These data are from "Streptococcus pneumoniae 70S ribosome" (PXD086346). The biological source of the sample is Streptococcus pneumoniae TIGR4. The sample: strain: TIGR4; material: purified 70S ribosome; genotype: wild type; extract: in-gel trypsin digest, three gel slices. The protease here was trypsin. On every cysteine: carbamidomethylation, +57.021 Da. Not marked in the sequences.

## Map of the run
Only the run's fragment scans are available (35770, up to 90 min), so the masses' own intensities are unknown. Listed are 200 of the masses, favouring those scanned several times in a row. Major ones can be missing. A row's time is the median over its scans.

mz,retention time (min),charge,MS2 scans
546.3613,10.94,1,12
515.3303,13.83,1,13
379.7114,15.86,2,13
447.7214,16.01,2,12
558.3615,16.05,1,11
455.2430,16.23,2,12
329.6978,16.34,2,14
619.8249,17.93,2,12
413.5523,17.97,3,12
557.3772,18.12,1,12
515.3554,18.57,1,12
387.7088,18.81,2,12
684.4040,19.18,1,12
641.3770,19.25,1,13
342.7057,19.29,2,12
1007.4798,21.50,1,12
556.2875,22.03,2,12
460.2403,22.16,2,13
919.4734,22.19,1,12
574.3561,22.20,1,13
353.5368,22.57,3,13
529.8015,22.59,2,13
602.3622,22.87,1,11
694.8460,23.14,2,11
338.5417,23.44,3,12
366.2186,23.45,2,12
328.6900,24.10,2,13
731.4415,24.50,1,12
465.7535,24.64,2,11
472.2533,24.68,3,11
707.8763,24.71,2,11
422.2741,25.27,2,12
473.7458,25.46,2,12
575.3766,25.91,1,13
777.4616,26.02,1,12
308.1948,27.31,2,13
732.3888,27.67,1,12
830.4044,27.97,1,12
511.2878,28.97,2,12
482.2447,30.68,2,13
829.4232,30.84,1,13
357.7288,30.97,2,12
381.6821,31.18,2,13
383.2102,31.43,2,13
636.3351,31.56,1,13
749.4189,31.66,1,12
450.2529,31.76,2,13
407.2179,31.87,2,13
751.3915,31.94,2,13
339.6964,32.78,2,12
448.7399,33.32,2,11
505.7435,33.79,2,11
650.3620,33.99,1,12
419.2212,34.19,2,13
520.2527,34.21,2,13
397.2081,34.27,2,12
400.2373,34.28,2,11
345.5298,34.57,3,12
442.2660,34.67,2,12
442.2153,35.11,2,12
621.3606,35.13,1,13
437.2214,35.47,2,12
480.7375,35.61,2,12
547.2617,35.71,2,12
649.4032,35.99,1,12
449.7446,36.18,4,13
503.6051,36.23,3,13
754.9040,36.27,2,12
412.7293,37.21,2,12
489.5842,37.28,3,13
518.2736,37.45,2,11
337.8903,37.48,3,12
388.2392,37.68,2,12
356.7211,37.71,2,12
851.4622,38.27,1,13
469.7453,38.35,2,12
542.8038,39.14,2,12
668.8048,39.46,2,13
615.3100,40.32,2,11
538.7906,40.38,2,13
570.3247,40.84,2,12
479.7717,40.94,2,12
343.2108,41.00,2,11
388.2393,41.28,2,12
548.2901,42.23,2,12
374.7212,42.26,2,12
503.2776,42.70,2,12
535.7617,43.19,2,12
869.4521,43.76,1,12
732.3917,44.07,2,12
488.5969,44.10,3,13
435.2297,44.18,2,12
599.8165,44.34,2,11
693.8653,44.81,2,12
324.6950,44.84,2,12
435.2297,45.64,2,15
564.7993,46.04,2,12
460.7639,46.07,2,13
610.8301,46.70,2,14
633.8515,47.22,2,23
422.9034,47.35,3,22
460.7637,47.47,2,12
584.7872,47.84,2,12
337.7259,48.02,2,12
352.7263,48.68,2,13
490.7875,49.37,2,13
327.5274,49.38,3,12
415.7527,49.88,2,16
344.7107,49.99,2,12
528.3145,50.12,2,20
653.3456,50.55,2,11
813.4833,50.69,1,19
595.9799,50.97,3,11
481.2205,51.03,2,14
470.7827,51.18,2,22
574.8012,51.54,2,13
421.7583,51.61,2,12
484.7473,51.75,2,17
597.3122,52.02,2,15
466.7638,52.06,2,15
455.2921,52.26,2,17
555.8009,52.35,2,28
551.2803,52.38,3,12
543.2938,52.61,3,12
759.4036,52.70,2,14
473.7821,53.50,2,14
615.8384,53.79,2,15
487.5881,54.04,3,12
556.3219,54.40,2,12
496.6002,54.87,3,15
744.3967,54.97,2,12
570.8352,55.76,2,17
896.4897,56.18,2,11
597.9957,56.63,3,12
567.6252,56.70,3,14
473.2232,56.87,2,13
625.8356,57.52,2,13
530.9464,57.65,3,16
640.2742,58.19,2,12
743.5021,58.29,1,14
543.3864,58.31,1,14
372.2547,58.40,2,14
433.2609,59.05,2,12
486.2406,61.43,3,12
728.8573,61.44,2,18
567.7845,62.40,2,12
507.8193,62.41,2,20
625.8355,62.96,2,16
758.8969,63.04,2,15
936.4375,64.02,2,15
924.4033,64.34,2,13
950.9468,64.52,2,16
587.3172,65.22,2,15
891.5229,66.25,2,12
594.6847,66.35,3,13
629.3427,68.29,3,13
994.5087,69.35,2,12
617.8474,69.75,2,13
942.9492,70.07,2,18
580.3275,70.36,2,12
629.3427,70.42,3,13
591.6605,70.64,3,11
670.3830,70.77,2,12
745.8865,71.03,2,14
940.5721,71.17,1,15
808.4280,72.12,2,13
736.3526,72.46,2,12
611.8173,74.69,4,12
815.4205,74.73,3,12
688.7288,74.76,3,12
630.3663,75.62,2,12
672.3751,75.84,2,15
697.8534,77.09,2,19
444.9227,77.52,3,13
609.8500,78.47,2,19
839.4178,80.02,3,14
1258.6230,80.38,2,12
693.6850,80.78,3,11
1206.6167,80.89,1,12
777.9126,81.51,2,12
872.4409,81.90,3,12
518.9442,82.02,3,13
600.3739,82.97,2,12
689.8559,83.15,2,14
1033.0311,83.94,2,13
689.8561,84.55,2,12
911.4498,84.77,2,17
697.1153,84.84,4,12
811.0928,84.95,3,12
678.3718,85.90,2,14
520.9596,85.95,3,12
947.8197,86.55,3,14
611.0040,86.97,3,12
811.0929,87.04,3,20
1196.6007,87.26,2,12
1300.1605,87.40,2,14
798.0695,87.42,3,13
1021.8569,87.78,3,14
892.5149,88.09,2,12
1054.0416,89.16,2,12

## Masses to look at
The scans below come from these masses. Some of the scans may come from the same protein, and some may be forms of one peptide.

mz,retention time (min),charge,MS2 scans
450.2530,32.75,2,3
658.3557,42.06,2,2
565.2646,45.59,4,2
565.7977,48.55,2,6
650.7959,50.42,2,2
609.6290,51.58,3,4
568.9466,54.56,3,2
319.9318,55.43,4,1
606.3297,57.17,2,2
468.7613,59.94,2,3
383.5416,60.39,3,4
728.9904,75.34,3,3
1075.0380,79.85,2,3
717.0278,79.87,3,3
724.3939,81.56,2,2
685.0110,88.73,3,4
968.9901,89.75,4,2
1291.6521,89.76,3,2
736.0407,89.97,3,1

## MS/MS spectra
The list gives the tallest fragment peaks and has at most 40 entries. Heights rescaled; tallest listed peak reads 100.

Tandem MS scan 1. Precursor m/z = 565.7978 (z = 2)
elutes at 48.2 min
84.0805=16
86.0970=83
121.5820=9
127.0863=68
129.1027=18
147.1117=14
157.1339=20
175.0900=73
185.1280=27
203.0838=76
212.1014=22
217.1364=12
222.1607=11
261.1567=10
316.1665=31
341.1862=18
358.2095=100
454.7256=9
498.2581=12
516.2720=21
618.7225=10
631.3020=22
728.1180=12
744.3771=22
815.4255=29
Suggested sequence: AMIALDGTPNK [99%]
Interpreted peaks: 84.0805 imm(K-NH3); 86.0970 imm(L/I); 129.1027 y1-H2O; 147.1117 y1; 157.1339 IA-CO internal; 175.0900 a2; 185.1280 IA internal; 203.0838 b2; 212.1014 PN internal; 261.1567 y2; 316.1665 b3; 341.1862 y3-NH3; 358.2095 y3; 498.2581 y5-H2O; 516.2720 y5; 631.3020 y6; 744.3771 y7; 815.4255 y8

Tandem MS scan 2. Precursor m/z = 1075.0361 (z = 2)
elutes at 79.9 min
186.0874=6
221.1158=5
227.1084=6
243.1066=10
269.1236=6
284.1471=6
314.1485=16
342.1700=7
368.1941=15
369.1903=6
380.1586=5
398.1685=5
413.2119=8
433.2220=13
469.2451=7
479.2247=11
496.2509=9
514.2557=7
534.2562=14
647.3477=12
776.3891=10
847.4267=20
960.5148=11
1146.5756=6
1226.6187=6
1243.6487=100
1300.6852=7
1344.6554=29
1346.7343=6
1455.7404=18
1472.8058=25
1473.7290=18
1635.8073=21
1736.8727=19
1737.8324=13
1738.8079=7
Suggested sequence: VGANATYQTPWLAELTGNSR [99%]
Interpreted peaks: 186.0874 AN internal; 243.1066 GAN internal; 314.1485 GANA internal; 413.2119 b5; 433.2220 y4; 496.2509 b6-H2O; 514.2557 b6; 534.2562 y5; 647.3477 y6; 776.3891 y7; 847.4267 y8; 960.5148 y9; 1146.5756 y10; 1226.6187 y11-NH3; 1243.6487 y11; 1455.7404 y13-NH3; 1635.8073 y14; 1736.8727 y15

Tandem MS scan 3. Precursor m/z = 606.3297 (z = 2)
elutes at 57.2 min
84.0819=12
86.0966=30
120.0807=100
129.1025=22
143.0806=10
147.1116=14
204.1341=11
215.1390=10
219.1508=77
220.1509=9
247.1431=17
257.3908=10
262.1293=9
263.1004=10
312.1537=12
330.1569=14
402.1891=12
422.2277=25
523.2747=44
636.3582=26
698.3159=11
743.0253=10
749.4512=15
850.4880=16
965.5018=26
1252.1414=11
Suggested sequence: VFDTLITSTSK [99%]
Interpreted peaks: 84.0819 imm(K-NH3); 86.0966 imm(L/I); 120.0807 imm(F); 129.1025 y1-H2O; 147.1116 y1; 215.1390 TL internal; 219.1508 a2; 247.1431 b2; 422.2277 y4; 523.2747 y5; 636.3582 y6; 749.4512 y7; 850.4880 y8; 965.5018 y9

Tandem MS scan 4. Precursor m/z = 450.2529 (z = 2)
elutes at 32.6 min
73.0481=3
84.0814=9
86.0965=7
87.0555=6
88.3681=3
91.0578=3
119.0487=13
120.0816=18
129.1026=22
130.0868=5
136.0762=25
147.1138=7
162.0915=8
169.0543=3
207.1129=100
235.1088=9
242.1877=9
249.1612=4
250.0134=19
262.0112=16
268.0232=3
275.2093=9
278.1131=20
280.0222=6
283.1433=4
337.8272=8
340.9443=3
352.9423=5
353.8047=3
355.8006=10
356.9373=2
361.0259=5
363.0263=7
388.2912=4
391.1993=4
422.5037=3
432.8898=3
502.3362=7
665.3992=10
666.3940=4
Suggested sequence: SFYNLKK [99%]
Interpreted peaks: 84.0814 imm(K-NH3); 86.0965 imm(L/I); 87.0555 imm(N); 120.0816 imm(F); 129.1026 y1-H2O; 130.0868 y1-NH3; 136.0762 imm(Y); 147.1138 y1; 207.1129 a2; 235.1088 b2; 242.1877 LK internal; 275.2093 y2; 278.1131 YN internal; 388.2912 y3; 391.1993 YNL internal; 502.3362 y4; 665.3992 y5

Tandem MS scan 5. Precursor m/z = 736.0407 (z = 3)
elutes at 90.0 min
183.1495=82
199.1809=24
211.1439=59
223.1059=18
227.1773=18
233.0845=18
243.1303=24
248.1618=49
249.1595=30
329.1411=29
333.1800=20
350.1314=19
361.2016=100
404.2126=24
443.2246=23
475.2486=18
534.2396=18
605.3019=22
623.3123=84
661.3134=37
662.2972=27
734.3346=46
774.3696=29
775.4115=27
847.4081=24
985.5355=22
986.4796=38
Suggested sequence: AAADYLEIPLYSYLGGFNTK [90%]
Interpreted peaks: 248.1618 y2; 329.1411 b4; 350.1314 ADY internal; 605.3019 b6; 623.3123 y6; 734.3346 b7; 847.4081 b8; 986.4796 y9

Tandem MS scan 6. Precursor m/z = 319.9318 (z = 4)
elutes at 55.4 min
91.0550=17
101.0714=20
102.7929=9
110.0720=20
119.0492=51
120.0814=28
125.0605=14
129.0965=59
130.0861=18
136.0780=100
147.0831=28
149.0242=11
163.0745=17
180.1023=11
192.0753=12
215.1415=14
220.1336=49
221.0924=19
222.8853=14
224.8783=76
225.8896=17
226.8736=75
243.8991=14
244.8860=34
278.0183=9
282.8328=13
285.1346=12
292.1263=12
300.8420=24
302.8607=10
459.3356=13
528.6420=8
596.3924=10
Suggested sequence: YGAEIFHALKK [90%]
Interpreted peaks: 110.0720 imm(H); 120.0814 imm(F); 130.0861 y1-NH3; 136.0780 imm(Y); 221.0924 b2; 292.1263 b3; 459.3356 y4; 596.3924 y5

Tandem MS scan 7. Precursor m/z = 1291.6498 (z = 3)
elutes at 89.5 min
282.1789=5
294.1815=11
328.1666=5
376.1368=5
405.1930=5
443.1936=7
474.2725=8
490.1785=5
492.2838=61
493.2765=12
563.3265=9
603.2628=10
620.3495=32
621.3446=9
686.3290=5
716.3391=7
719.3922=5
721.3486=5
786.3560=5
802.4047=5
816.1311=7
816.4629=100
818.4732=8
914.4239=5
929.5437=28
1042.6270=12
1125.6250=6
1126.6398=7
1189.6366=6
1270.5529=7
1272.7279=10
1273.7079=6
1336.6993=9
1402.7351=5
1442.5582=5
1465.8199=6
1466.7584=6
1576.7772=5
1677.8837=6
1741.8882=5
Suggested sequence: VLPTPMM(+15.99)NIINGGSHSDAPIAFQEFM(+15.99)ILPVGAPTFK [25%]; or VLPTPM(+15.99)M(+15.99)NIINGGSHSDAPIAFQEFMILPVGAPTFK [20%]; or VLPTPM(+15.99)MNIINGGSHSDAPIAFQEFM(+15.99)ILPVGAPTFK [15%]; or none of these [40%]
These differ only in where the modification sits.
Interpreted peaks, assuming the first: 294.1815 y2; 376.1368 PMM(+15.99) internal; 474.2725 y4-H2O; 490.1785 PMM(+15.99)N internal; 492.2838 y4; 563.3265 y5; 603.2628 PMM(+15.99)NI internal; 620.3495 y6; 621.3446 b6-H2O; 816.4629 y8; 929.5437 y9; 1042.6270 y10; 1336.6993 b13-H2O; 1576.7772 y14-NH3

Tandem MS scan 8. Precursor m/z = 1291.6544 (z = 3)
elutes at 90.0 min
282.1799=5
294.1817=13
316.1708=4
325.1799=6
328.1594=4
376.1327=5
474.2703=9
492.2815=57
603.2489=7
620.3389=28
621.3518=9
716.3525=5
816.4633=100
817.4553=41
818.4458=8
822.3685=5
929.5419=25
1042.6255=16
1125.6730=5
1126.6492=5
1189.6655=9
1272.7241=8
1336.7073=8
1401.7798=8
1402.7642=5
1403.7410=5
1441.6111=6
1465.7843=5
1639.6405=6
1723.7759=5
Suggested sequence: VLPTPM(+15.99)MNIINGGSHSDAPIAFQEFM(+15.99)ILPVGAPTFK [45%]; or VLPTPMM(+15.99)NIINGGSHSDAPIAFQEFM(+15.99)ILPVGAPTFK [40%]; or none of these [15%]
These differ only in where the modification sits.
Interpreted peaks, assuming the first: 282.1799 API internal; 294.1817 y2; 376.1327 PM(+15.99)M internal; 474.2703 y4-H2O; 492.2815 y4; 620.3389 y6; 816.4633 y8; 929.5419 y9; 1042.6255 y10; 1125.6730 y11-CH4SO; 1189.6655 y11; 1401.7798 y13-CH4SO; 1465.7843 y13

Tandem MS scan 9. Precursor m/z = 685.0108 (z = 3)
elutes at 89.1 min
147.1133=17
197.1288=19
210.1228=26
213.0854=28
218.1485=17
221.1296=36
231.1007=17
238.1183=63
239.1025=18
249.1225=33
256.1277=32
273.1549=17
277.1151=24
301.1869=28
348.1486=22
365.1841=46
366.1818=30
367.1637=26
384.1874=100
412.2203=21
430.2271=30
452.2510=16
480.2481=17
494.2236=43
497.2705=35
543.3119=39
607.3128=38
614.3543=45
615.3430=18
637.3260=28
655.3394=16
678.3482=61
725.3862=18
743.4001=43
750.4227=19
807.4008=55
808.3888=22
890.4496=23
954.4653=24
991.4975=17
Suggested sequence: (+42.01)-VNQIGTLTETFEAIEM(+15.99)AK [70%]; or none of these [30%]
Interpreted peaks: 147.1133 y1; 218.1485 y2; 221.1296 TF-CO internal; 238.1183 b2-H2O; 239.1025 b2-NH3; 249.1225 TF internal; 256.1277 b2; 301.1869 y3-CH4SO; 365.1841 y3; 366.1818 b3-H2O; 367.1637 b3-NH3; 384.1874 b3; 430.2271 y4-CH4SO; 480.2481 b4-NH3; 494.2236 y4; 497.2705 b4; 543.3119 y5-CH4SO; 607.3128 y5; 614.3543 y6-CH4SO; 637.3260 b6-H2O; 655.3394 b6; 678.3482 y6; 750.4227 b7-H2O; 807.4008 y7; 890.4496 y16-H2O²⁺; 954.4653 y8

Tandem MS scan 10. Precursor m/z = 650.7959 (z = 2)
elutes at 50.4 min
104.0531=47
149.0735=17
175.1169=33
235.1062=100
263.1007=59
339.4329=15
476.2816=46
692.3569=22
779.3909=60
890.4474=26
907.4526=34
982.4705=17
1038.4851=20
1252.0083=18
Suggested sequence: DFMQSTDSTIR [99%]
Interpreted peaks: 104.0531 imm(M); 175.1169 y1; 235.1062 a2; 263.1007 b2; 476.2816 y4; 692.3569 y6; 779.3909 y7; 907.4526 y8; 1038.4851 y9

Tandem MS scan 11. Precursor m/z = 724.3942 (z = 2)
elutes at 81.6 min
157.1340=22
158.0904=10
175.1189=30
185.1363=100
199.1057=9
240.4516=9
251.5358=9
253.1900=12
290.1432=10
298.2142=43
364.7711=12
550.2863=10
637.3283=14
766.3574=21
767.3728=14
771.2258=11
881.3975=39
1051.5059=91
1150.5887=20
Suggested sequence: LALVGIDESLFDR [99%]
Interpreted peaks: 157.1340 a2; 158.0904 y1-NH3; 175.1189 y1; 290.1432 y2; 298.2142 b3; 637.3283 y5; 881.3975 y7; 1051.5059 y9; 1150.5887 y10

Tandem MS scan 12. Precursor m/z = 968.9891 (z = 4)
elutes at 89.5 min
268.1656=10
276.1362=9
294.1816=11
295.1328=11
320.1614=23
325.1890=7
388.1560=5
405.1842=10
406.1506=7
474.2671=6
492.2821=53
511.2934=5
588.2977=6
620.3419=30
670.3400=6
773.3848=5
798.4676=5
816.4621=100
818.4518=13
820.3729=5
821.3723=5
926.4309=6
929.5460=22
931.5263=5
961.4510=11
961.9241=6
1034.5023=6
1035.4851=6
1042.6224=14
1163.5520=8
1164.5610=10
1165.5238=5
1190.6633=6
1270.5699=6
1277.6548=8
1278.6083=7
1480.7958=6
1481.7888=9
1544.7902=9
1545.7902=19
Suggested sequence: VLPTPMM(+15.99)NIINGGSHSDAPIAFQEFM(+15.99)ILPVGAPTFK [25%]; or VLPTPM(+15.99)MNIINGGSHSDAPIAFQEFM(+15.99)ILPVGAPTFK [25%]; or VLPTPM(+15.99)M(+15.99)NIINGGSHSDAPIAFQEFMILPVGAPTFK [10%]; or none of these [40%]
These differ only in where the modification sits.
Interpreted peaks, assuming the first: 276.1362 FQ internal; 294.1816 y2; 325.1890 PVGA internal; 474.2671 y4-H2O; 492.2821 y4; 620.3419 y6; 816.4621 y8; 929.5460 y9; 1042.6224 y10

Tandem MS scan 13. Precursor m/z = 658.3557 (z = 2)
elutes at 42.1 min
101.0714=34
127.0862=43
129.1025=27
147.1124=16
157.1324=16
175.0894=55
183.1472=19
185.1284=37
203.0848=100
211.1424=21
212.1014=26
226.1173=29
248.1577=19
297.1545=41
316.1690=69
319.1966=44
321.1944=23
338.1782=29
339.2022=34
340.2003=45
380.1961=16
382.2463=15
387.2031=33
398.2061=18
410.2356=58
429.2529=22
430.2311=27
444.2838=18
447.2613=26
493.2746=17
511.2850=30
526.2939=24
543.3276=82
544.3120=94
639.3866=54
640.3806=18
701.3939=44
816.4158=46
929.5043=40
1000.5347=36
Against scan 1, this peptide measures about 185.12 Da heavier. Shared peaks include scan 1's b2, b3 and y1. Shifted by that mass: scan 1's y3 to 543.3276 (y5 here), y5 to 701.3939 (y7 here), y6 to 816.4158 (y8 here), y7 to 929.5043 (y9 here), y8 to 1000.5347 (y10 here).
Suggested sequence: AMIALDGTPNKGK [99%]
Interpreted peaks: 129.1025 y1-H2O; 147.1124 y1; 175.0894 a2; 203.0848 b2; 316.1690 b3; 340.2003 PNK internal; 387.2031 b4; 429.2529 MIAL internal; 526.2939 y5-NH3; 543.3276 y5; 701.3939 y7; 816.4158 y8; 929.5043 y9; 1000.5347 y10

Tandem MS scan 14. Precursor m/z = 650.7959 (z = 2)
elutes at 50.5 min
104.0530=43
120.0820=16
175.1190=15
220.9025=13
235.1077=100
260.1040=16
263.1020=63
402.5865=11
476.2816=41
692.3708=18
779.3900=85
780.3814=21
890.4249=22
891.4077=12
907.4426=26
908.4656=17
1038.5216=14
Same precursor as scan 10 and at about the same time. Shared peaks include that scan's b2, y1, y4, y7 and y8.
Suggested sequence: DFMQSTDSTIR [99%]
Interpreted peaks: 104.0530 imm(M); 120.0820 imm(F); 175.1190 y1; 235.1077 a2; 260.1040 MQ internal; 263.1020 b2; 476.2816 y4; 779.3900 y7; 890.4249 y8-NH3; 907.4426 y8

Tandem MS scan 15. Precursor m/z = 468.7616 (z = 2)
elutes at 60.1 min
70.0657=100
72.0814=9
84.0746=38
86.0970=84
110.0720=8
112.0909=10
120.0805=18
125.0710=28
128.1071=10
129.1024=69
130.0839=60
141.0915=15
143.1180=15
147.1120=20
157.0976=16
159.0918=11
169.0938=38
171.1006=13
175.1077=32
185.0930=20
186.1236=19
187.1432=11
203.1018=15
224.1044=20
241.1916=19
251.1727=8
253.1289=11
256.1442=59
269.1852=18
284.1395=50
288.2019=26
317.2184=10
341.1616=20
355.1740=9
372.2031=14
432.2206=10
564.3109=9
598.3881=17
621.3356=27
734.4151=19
Suggested sequence: TTLGFEIR [98%]
Interpreted peaks: 86.0970 imm(L/I); 120.0805 imm(F); 175.1077 a2; 185.0930 b2-H2O; 203.1018 b2; 288.2019 y2; 564.3109 y4; 621.3356 y5; 734.4151 y6

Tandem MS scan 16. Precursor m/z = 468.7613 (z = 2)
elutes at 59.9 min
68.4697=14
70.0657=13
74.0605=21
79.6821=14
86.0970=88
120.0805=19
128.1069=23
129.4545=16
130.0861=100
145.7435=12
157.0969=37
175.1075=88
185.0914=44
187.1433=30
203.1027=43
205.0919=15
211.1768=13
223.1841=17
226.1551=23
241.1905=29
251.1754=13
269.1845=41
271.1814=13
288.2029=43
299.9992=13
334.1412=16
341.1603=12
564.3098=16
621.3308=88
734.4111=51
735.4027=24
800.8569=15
The same precursor as scan 15 and at about the same time. Shared peaks include that scan's b2, y2, y4, y5 and y6.
Suggested sequence: TTLGFEIR [99%]
Interpreted peaks: 74.0605 a1; 86.0970 imm(L/I); 120.0805 imm(F); 175.1075 a2; 185.0914 b2-H2O; 203.1027 b2; 271.1814 y2-NH3; 288.2029 y2; 564.3098 y4; 621.3308 y5; 734.4111 y6

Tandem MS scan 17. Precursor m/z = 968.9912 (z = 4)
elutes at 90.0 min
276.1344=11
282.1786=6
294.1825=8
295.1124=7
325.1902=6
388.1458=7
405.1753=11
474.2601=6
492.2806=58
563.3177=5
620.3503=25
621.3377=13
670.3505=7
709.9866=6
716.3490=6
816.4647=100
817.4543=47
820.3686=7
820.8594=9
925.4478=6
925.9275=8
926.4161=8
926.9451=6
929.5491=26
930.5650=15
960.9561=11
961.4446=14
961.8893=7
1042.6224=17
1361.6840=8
Suggested sequence: VLPTPM(+15.99)M(+15.99)NIINGGSHSDAPIAFQEFMILPVGAPTFK [20%]; or VLPTPMM(+15.99)NIINGGSHSDAPIAFQEFM(+15.99)ILPVGAPTFK [20%]; or VLPTPM(+15.99)MNIINGGSHSDAPIAFQEFM(+15.99)ILPVGAPTFK [20%]; or none of these [40%]
These differ only in where the modification sits.
Interpreted peaks, assuming the first: 276.1344 FQ internal; 294.1825 y2; 325.1902 PVGA internal; 405.1753 FQE internal; 492.2806 y4; 563.3177 y5; 620.3503 y6; 816.4647 y8; 925.4478 b18-H2O²⁺; 925.9275 b18-NH3²⁺; 929.5491 y9; 1042.6224 y10

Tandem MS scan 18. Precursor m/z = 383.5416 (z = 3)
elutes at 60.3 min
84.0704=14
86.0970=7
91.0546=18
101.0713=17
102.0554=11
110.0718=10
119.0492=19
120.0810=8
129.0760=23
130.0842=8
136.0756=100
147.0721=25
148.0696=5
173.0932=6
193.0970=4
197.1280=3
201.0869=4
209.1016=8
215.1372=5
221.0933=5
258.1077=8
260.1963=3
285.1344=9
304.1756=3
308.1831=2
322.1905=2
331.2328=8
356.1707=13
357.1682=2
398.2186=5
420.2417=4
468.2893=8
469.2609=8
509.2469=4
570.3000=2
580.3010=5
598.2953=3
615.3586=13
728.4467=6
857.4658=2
Against scan 6, this peptide measures about 128.10 Da lighter. Recurring here: scan 6's b2. Moved by the same mass: that scan's y4 to 331.2328 (y3 here), y5 to 468.2893 (y4 here).
Suggested sequence: YGAEIFHALK [99%]
Interpreted peaks: 86.0970 imm(L/I); 102.0554 imm(E); 110.0718 imm(H); 120.0810 imm(F); 130.0842 y1-NH3; 136.0756 imm(Y); 173.0932 AE-CO internal; 193.0970 a2; 201.0869 AE internal; 209.1016 HA internal; 221.0933 b2; 258.1077 GAE internal; 260.1963 y2; 285.1344 FH internal; 308.1831 y5²⁺; 331.2328 y3; 356.1707 FHA internal; 398.2186 IFH internal; 420.2417 y7-H2O²⁺; 468.2893 y4; 615.3586 y5; 728.4467 y6

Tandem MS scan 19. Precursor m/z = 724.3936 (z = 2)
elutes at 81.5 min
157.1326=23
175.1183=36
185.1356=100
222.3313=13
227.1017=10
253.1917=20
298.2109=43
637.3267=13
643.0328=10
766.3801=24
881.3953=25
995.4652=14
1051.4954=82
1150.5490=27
Same precursor as scan 11 and at about the same time. The peaks in common include that scan's b3, y1, y5, y7 and y9.
Suggested sequence: LALVGIDESLFDR [99%]
Interpreted peaks: 157.1326 a2; 175.1183 y1; 298.2109 b3; 637.3267 y5; 881.3953 y7; 1051.4954 y9

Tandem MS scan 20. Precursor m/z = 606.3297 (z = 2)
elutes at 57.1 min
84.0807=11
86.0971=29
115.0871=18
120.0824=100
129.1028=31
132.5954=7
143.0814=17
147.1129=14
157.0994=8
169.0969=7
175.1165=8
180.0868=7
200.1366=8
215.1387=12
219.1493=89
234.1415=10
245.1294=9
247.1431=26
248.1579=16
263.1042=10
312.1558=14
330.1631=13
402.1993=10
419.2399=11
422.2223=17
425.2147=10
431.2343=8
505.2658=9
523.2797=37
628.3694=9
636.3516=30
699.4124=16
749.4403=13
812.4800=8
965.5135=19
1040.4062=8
Same precursor as scan 3 and at about the same time. The peaks in common include that scan's b2, y1, y4, y5, y6, y7 and y9.
Suggested sequence: VFDTLITSTSK [99%]
Interpreted peaks: 84.0807 imm(K-NH3); 86.0971 imm(L/I); 120.0824 imm(F); 129.1028 y1-H2O; 147.1129 y1; 215.1387 TL internal; 219.1493 a2; 234.1415 y2; 247.1431 b2; 263.1042 FD internal; 312.1558 DTL-H2O internal; 330.1631 DTL internal; 422.2223 y4; 505.2658 y5-H2O; 523.2797 y5; 636.3516 y6; 749.4403 y7; 965.5135 y9

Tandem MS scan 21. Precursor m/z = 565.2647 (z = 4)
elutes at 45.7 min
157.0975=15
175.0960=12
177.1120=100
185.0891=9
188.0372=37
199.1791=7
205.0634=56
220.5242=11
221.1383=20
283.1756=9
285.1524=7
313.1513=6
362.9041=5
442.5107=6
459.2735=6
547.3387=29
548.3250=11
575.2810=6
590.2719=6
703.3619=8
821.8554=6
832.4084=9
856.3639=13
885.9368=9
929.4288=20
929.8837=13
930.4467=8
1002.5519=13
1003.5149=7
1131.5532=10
Suggested sequence: GM(+15.99)VPSGASTGEHEAVELRDGDK [60%]; or none of these [40%]
Interpreted peaks: 205.0634 b2; 703.3619 y6; 832.4084 y7; 929.4288 y18²⁺; 1131.5532 y10

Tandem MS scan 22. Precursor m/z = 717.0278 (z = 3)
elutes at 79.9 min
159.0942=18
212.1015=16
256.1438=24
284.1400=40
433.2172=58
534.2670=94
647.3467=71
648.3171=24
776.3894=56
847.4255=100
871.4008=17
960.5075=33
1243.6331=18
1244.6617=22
The same neutral mass as scan 2, in a different charge state and at about the same time. The peaks in common include that scan's y4, y5, y6, y7, y8, y9 and y11.
Suggested sequence: VGANATYQTPWLAELTGNSR [90%]
Interpreted peaks: 159.0942 imm(W); 256.1438 PW-CO internal; 284.1400 PW internal; 433.2172 y4; 534.2670 y5; 647.3467 y6; 776.3894 y7; 847.4255 y8; 960.5075 y9; 1243.6331 y11

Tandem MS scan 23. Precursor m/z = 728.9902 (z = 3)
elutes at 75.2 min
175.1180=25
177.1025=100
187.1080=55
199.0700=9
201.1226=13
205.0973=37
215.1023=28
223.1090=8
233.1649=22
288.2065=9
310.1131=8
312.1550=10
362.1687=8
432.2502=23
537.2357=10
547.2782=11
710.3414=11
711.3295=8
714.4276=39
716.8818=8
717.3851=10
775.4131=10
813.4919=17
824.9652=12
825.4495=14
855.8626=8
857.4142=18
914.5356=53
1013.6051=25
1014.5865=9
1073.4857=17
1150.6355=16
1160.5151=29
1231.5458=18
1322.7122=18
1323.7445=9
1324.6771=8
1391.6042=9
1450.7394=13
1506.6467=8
Suggested sequence: DVFIGFDCASSEFYDKER [50%]; or DVFLGFDCASSEFYDKER [50%]
These differ only by I and L, which have the same mass.
Interpreted peaks, assuming the first: 175.1180 y1; 187.1080 a2; 215.1023 b2; 362.1687 b3; 432.2502 y3; 537.2357 y8²⁺; 547.2782 y4; 710.3414 y5; 855.8626 y14²⁺; 857.4142 y6; 1073.4857 y8; 1160.5151 y9; 1231.5458 y10; 1391.6042 y11
Further peaks fit a co-eluting peptide: GFESLVVQGDHVTVGQQLIR (3+), giving 205.0973 b2; 813.4919 y7; 914.5356 y8; 1013.6051 y9; 1322.7122 y12

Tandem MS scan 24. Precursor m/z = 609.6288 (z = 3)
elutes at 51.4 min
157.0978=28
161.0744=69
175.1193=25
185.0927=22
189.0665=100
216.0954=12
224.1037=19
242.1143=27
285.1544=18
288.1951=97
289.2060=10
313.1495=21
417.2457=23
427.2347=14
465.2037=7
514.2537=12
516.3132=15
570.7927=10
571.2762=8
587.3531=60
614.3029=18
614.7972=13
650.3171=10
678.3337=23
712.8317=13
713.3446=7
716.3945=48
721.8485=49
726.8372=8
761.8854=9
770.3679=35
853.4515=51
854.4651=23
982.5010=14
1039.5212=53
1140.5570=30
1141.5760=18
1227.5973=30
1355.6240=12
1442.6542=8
Suggested sequence: GMVPSGASTGEHEAVELR [99%]
Interpreted peaks: 157.0978 PS-CO internal; 161.0744 a2; 175.1193 y1; 185.0927 PS internal; 189.0665 b2; 224.1037 PSG-H2O internal; 242.1143 PSG internal; 313.1495 PSGA internal; 417.2457 y3; 427.2347 y7²⁺; 516.3132 y4; 570.7927 y10²⁺; 587.3531 y5; 614.3029 y11²⁺; 678.3337 y13²⁺; 712.8317 y14-H2O²⁺; 713.3446 y14-NH3²⁺; 716.3945 y6; 721.8485 y14²⁺; 770.3679 y15²⁺; 853.4515 y7; 982.5010 y8; 1039.5212 y9; 1140.5570 y10; 1227.5973 y11

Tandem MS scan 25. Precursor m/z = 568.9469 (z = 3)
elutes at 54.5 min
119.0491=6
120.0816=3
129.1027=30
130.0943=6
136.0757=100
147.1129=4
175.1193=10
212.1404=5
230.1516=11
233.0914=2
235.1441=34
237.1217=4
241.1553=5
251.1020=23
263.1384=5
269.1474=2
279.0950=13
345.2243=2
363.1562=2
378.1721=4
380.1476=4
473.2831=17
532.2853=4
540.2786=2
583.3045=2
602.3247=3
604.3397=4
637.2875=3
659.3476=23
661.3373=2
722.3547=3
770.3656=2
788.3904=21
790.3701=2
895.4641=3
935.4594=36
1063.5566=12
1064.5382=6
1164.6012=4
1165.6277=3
Suggested sequence: VYDYTKFEGEGAAVR [99%]
Interpreted peaks: 120.0816 imm(F); 136.0757 imm(Y); 175.1193 y1; 212.1404 TK-H2O internal; 230.1516 TK internal; 235.1441 a2; 263.1384 b2; 345.2243 y3; 380.1476 DYT internal; 473.2831 y5; 532.2853 y10²⁺; 540.2786 YTKF internal; 602.3247 y6; 659.3476 y7; 770.3656 b6; 788.3904 y8; 935.4594 y9; 1063.5566 y10; 1164.6012 y11

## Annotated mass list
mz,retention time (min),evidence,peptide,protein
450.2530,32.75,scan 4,SFYNLKK,eno
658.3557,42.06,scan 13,AMIALDGTPNKGK,eno
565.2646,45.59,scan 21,GM(+15.99)VPSGASTGEHEAVELRDGDK (uncertain),"eno, if the peptide is right"
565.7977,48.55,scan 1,AMIALDGTPNK,eno
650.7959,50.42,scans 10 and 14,DFMQSTDSTIR,"Sugar ABC transporter, permease protein (A0A0H2UPL3)"
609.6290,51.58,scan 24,GMVPSGASTGEHEAVELR,eno
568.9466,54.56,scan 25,VYDYTKFEGEGAAVR,eno
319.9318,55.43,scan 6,YGAEIFHALKK,eno
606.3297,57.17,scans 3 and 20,VFDTLITSTSK,ecfA2
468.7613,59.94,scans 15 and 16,TTLGFEIR,"Sugar ABC transporter, permease protein (A0A0H2UPL3)"
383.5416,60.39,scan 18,YGAEIFHALK,eno
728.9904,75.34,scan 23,DVFIGFDCASSEFYDKER (I or L uncertain),eno
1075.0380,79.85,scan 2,VGANATYQTPWLAELTGNSR,"Sugar ABC transporter, permease protein (A0A0H2UPL3)"
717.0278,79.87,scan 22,VGANATYQTPWLAELTGNSR,"Sugar ABC transporter, permease protein (A0A0H2UPL3)"
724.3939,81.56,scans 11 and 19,LALVGIDESLFDR,ecfA2
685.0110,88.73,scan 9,(+42.01)-VNQIGTLTETFEAIEM(+15.99)AK (uncertain),"eno, if the peptide is right"
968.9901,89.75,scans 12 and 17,VLPTPMM(+15.99)NIINGGSHSDAPIAFQEFM(+15.99)ILPVGAPTFK (only a guess),"eno, if the peptide is right"
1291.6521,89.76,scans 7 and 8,VLPTPM(+15.99)MNIINGGSHSDAPIAFQEFM(+15.99)ILPVGAPTFK (site uncertain),eno
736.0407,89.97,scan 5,AAADYLEIPLYSYLGGFNTK,eno

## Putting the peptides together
- Scans 1, 4, 5, 6, 8, 13, 18, 23, 24 and 25: 10 peptides of Enolase (eno, Q97QS2). These scans cover residues 35-52, 93-105, 121-176, 181-191, 236-253, 255-269 and 428-434 of its 434 residues. Scans 7, 9, 12, 17 and 21 may belong here too.
- Scans 2, 10, 14, 15, 16 and 22: 3 peptides of Sugar ABC transporter, permease protein (SP_0847, A0A0H2UPL3). These scans cover residues 162-192 and 214-221 of its 352 residues.
- Scans 3, 11, 19 and 20: 2 peptides of Energy-coupling factor transporter ATP-binding protein EcfA2 (ecfA2, Q97N51). These scans cover residues 66-76 and 129-141 of its 279 residues.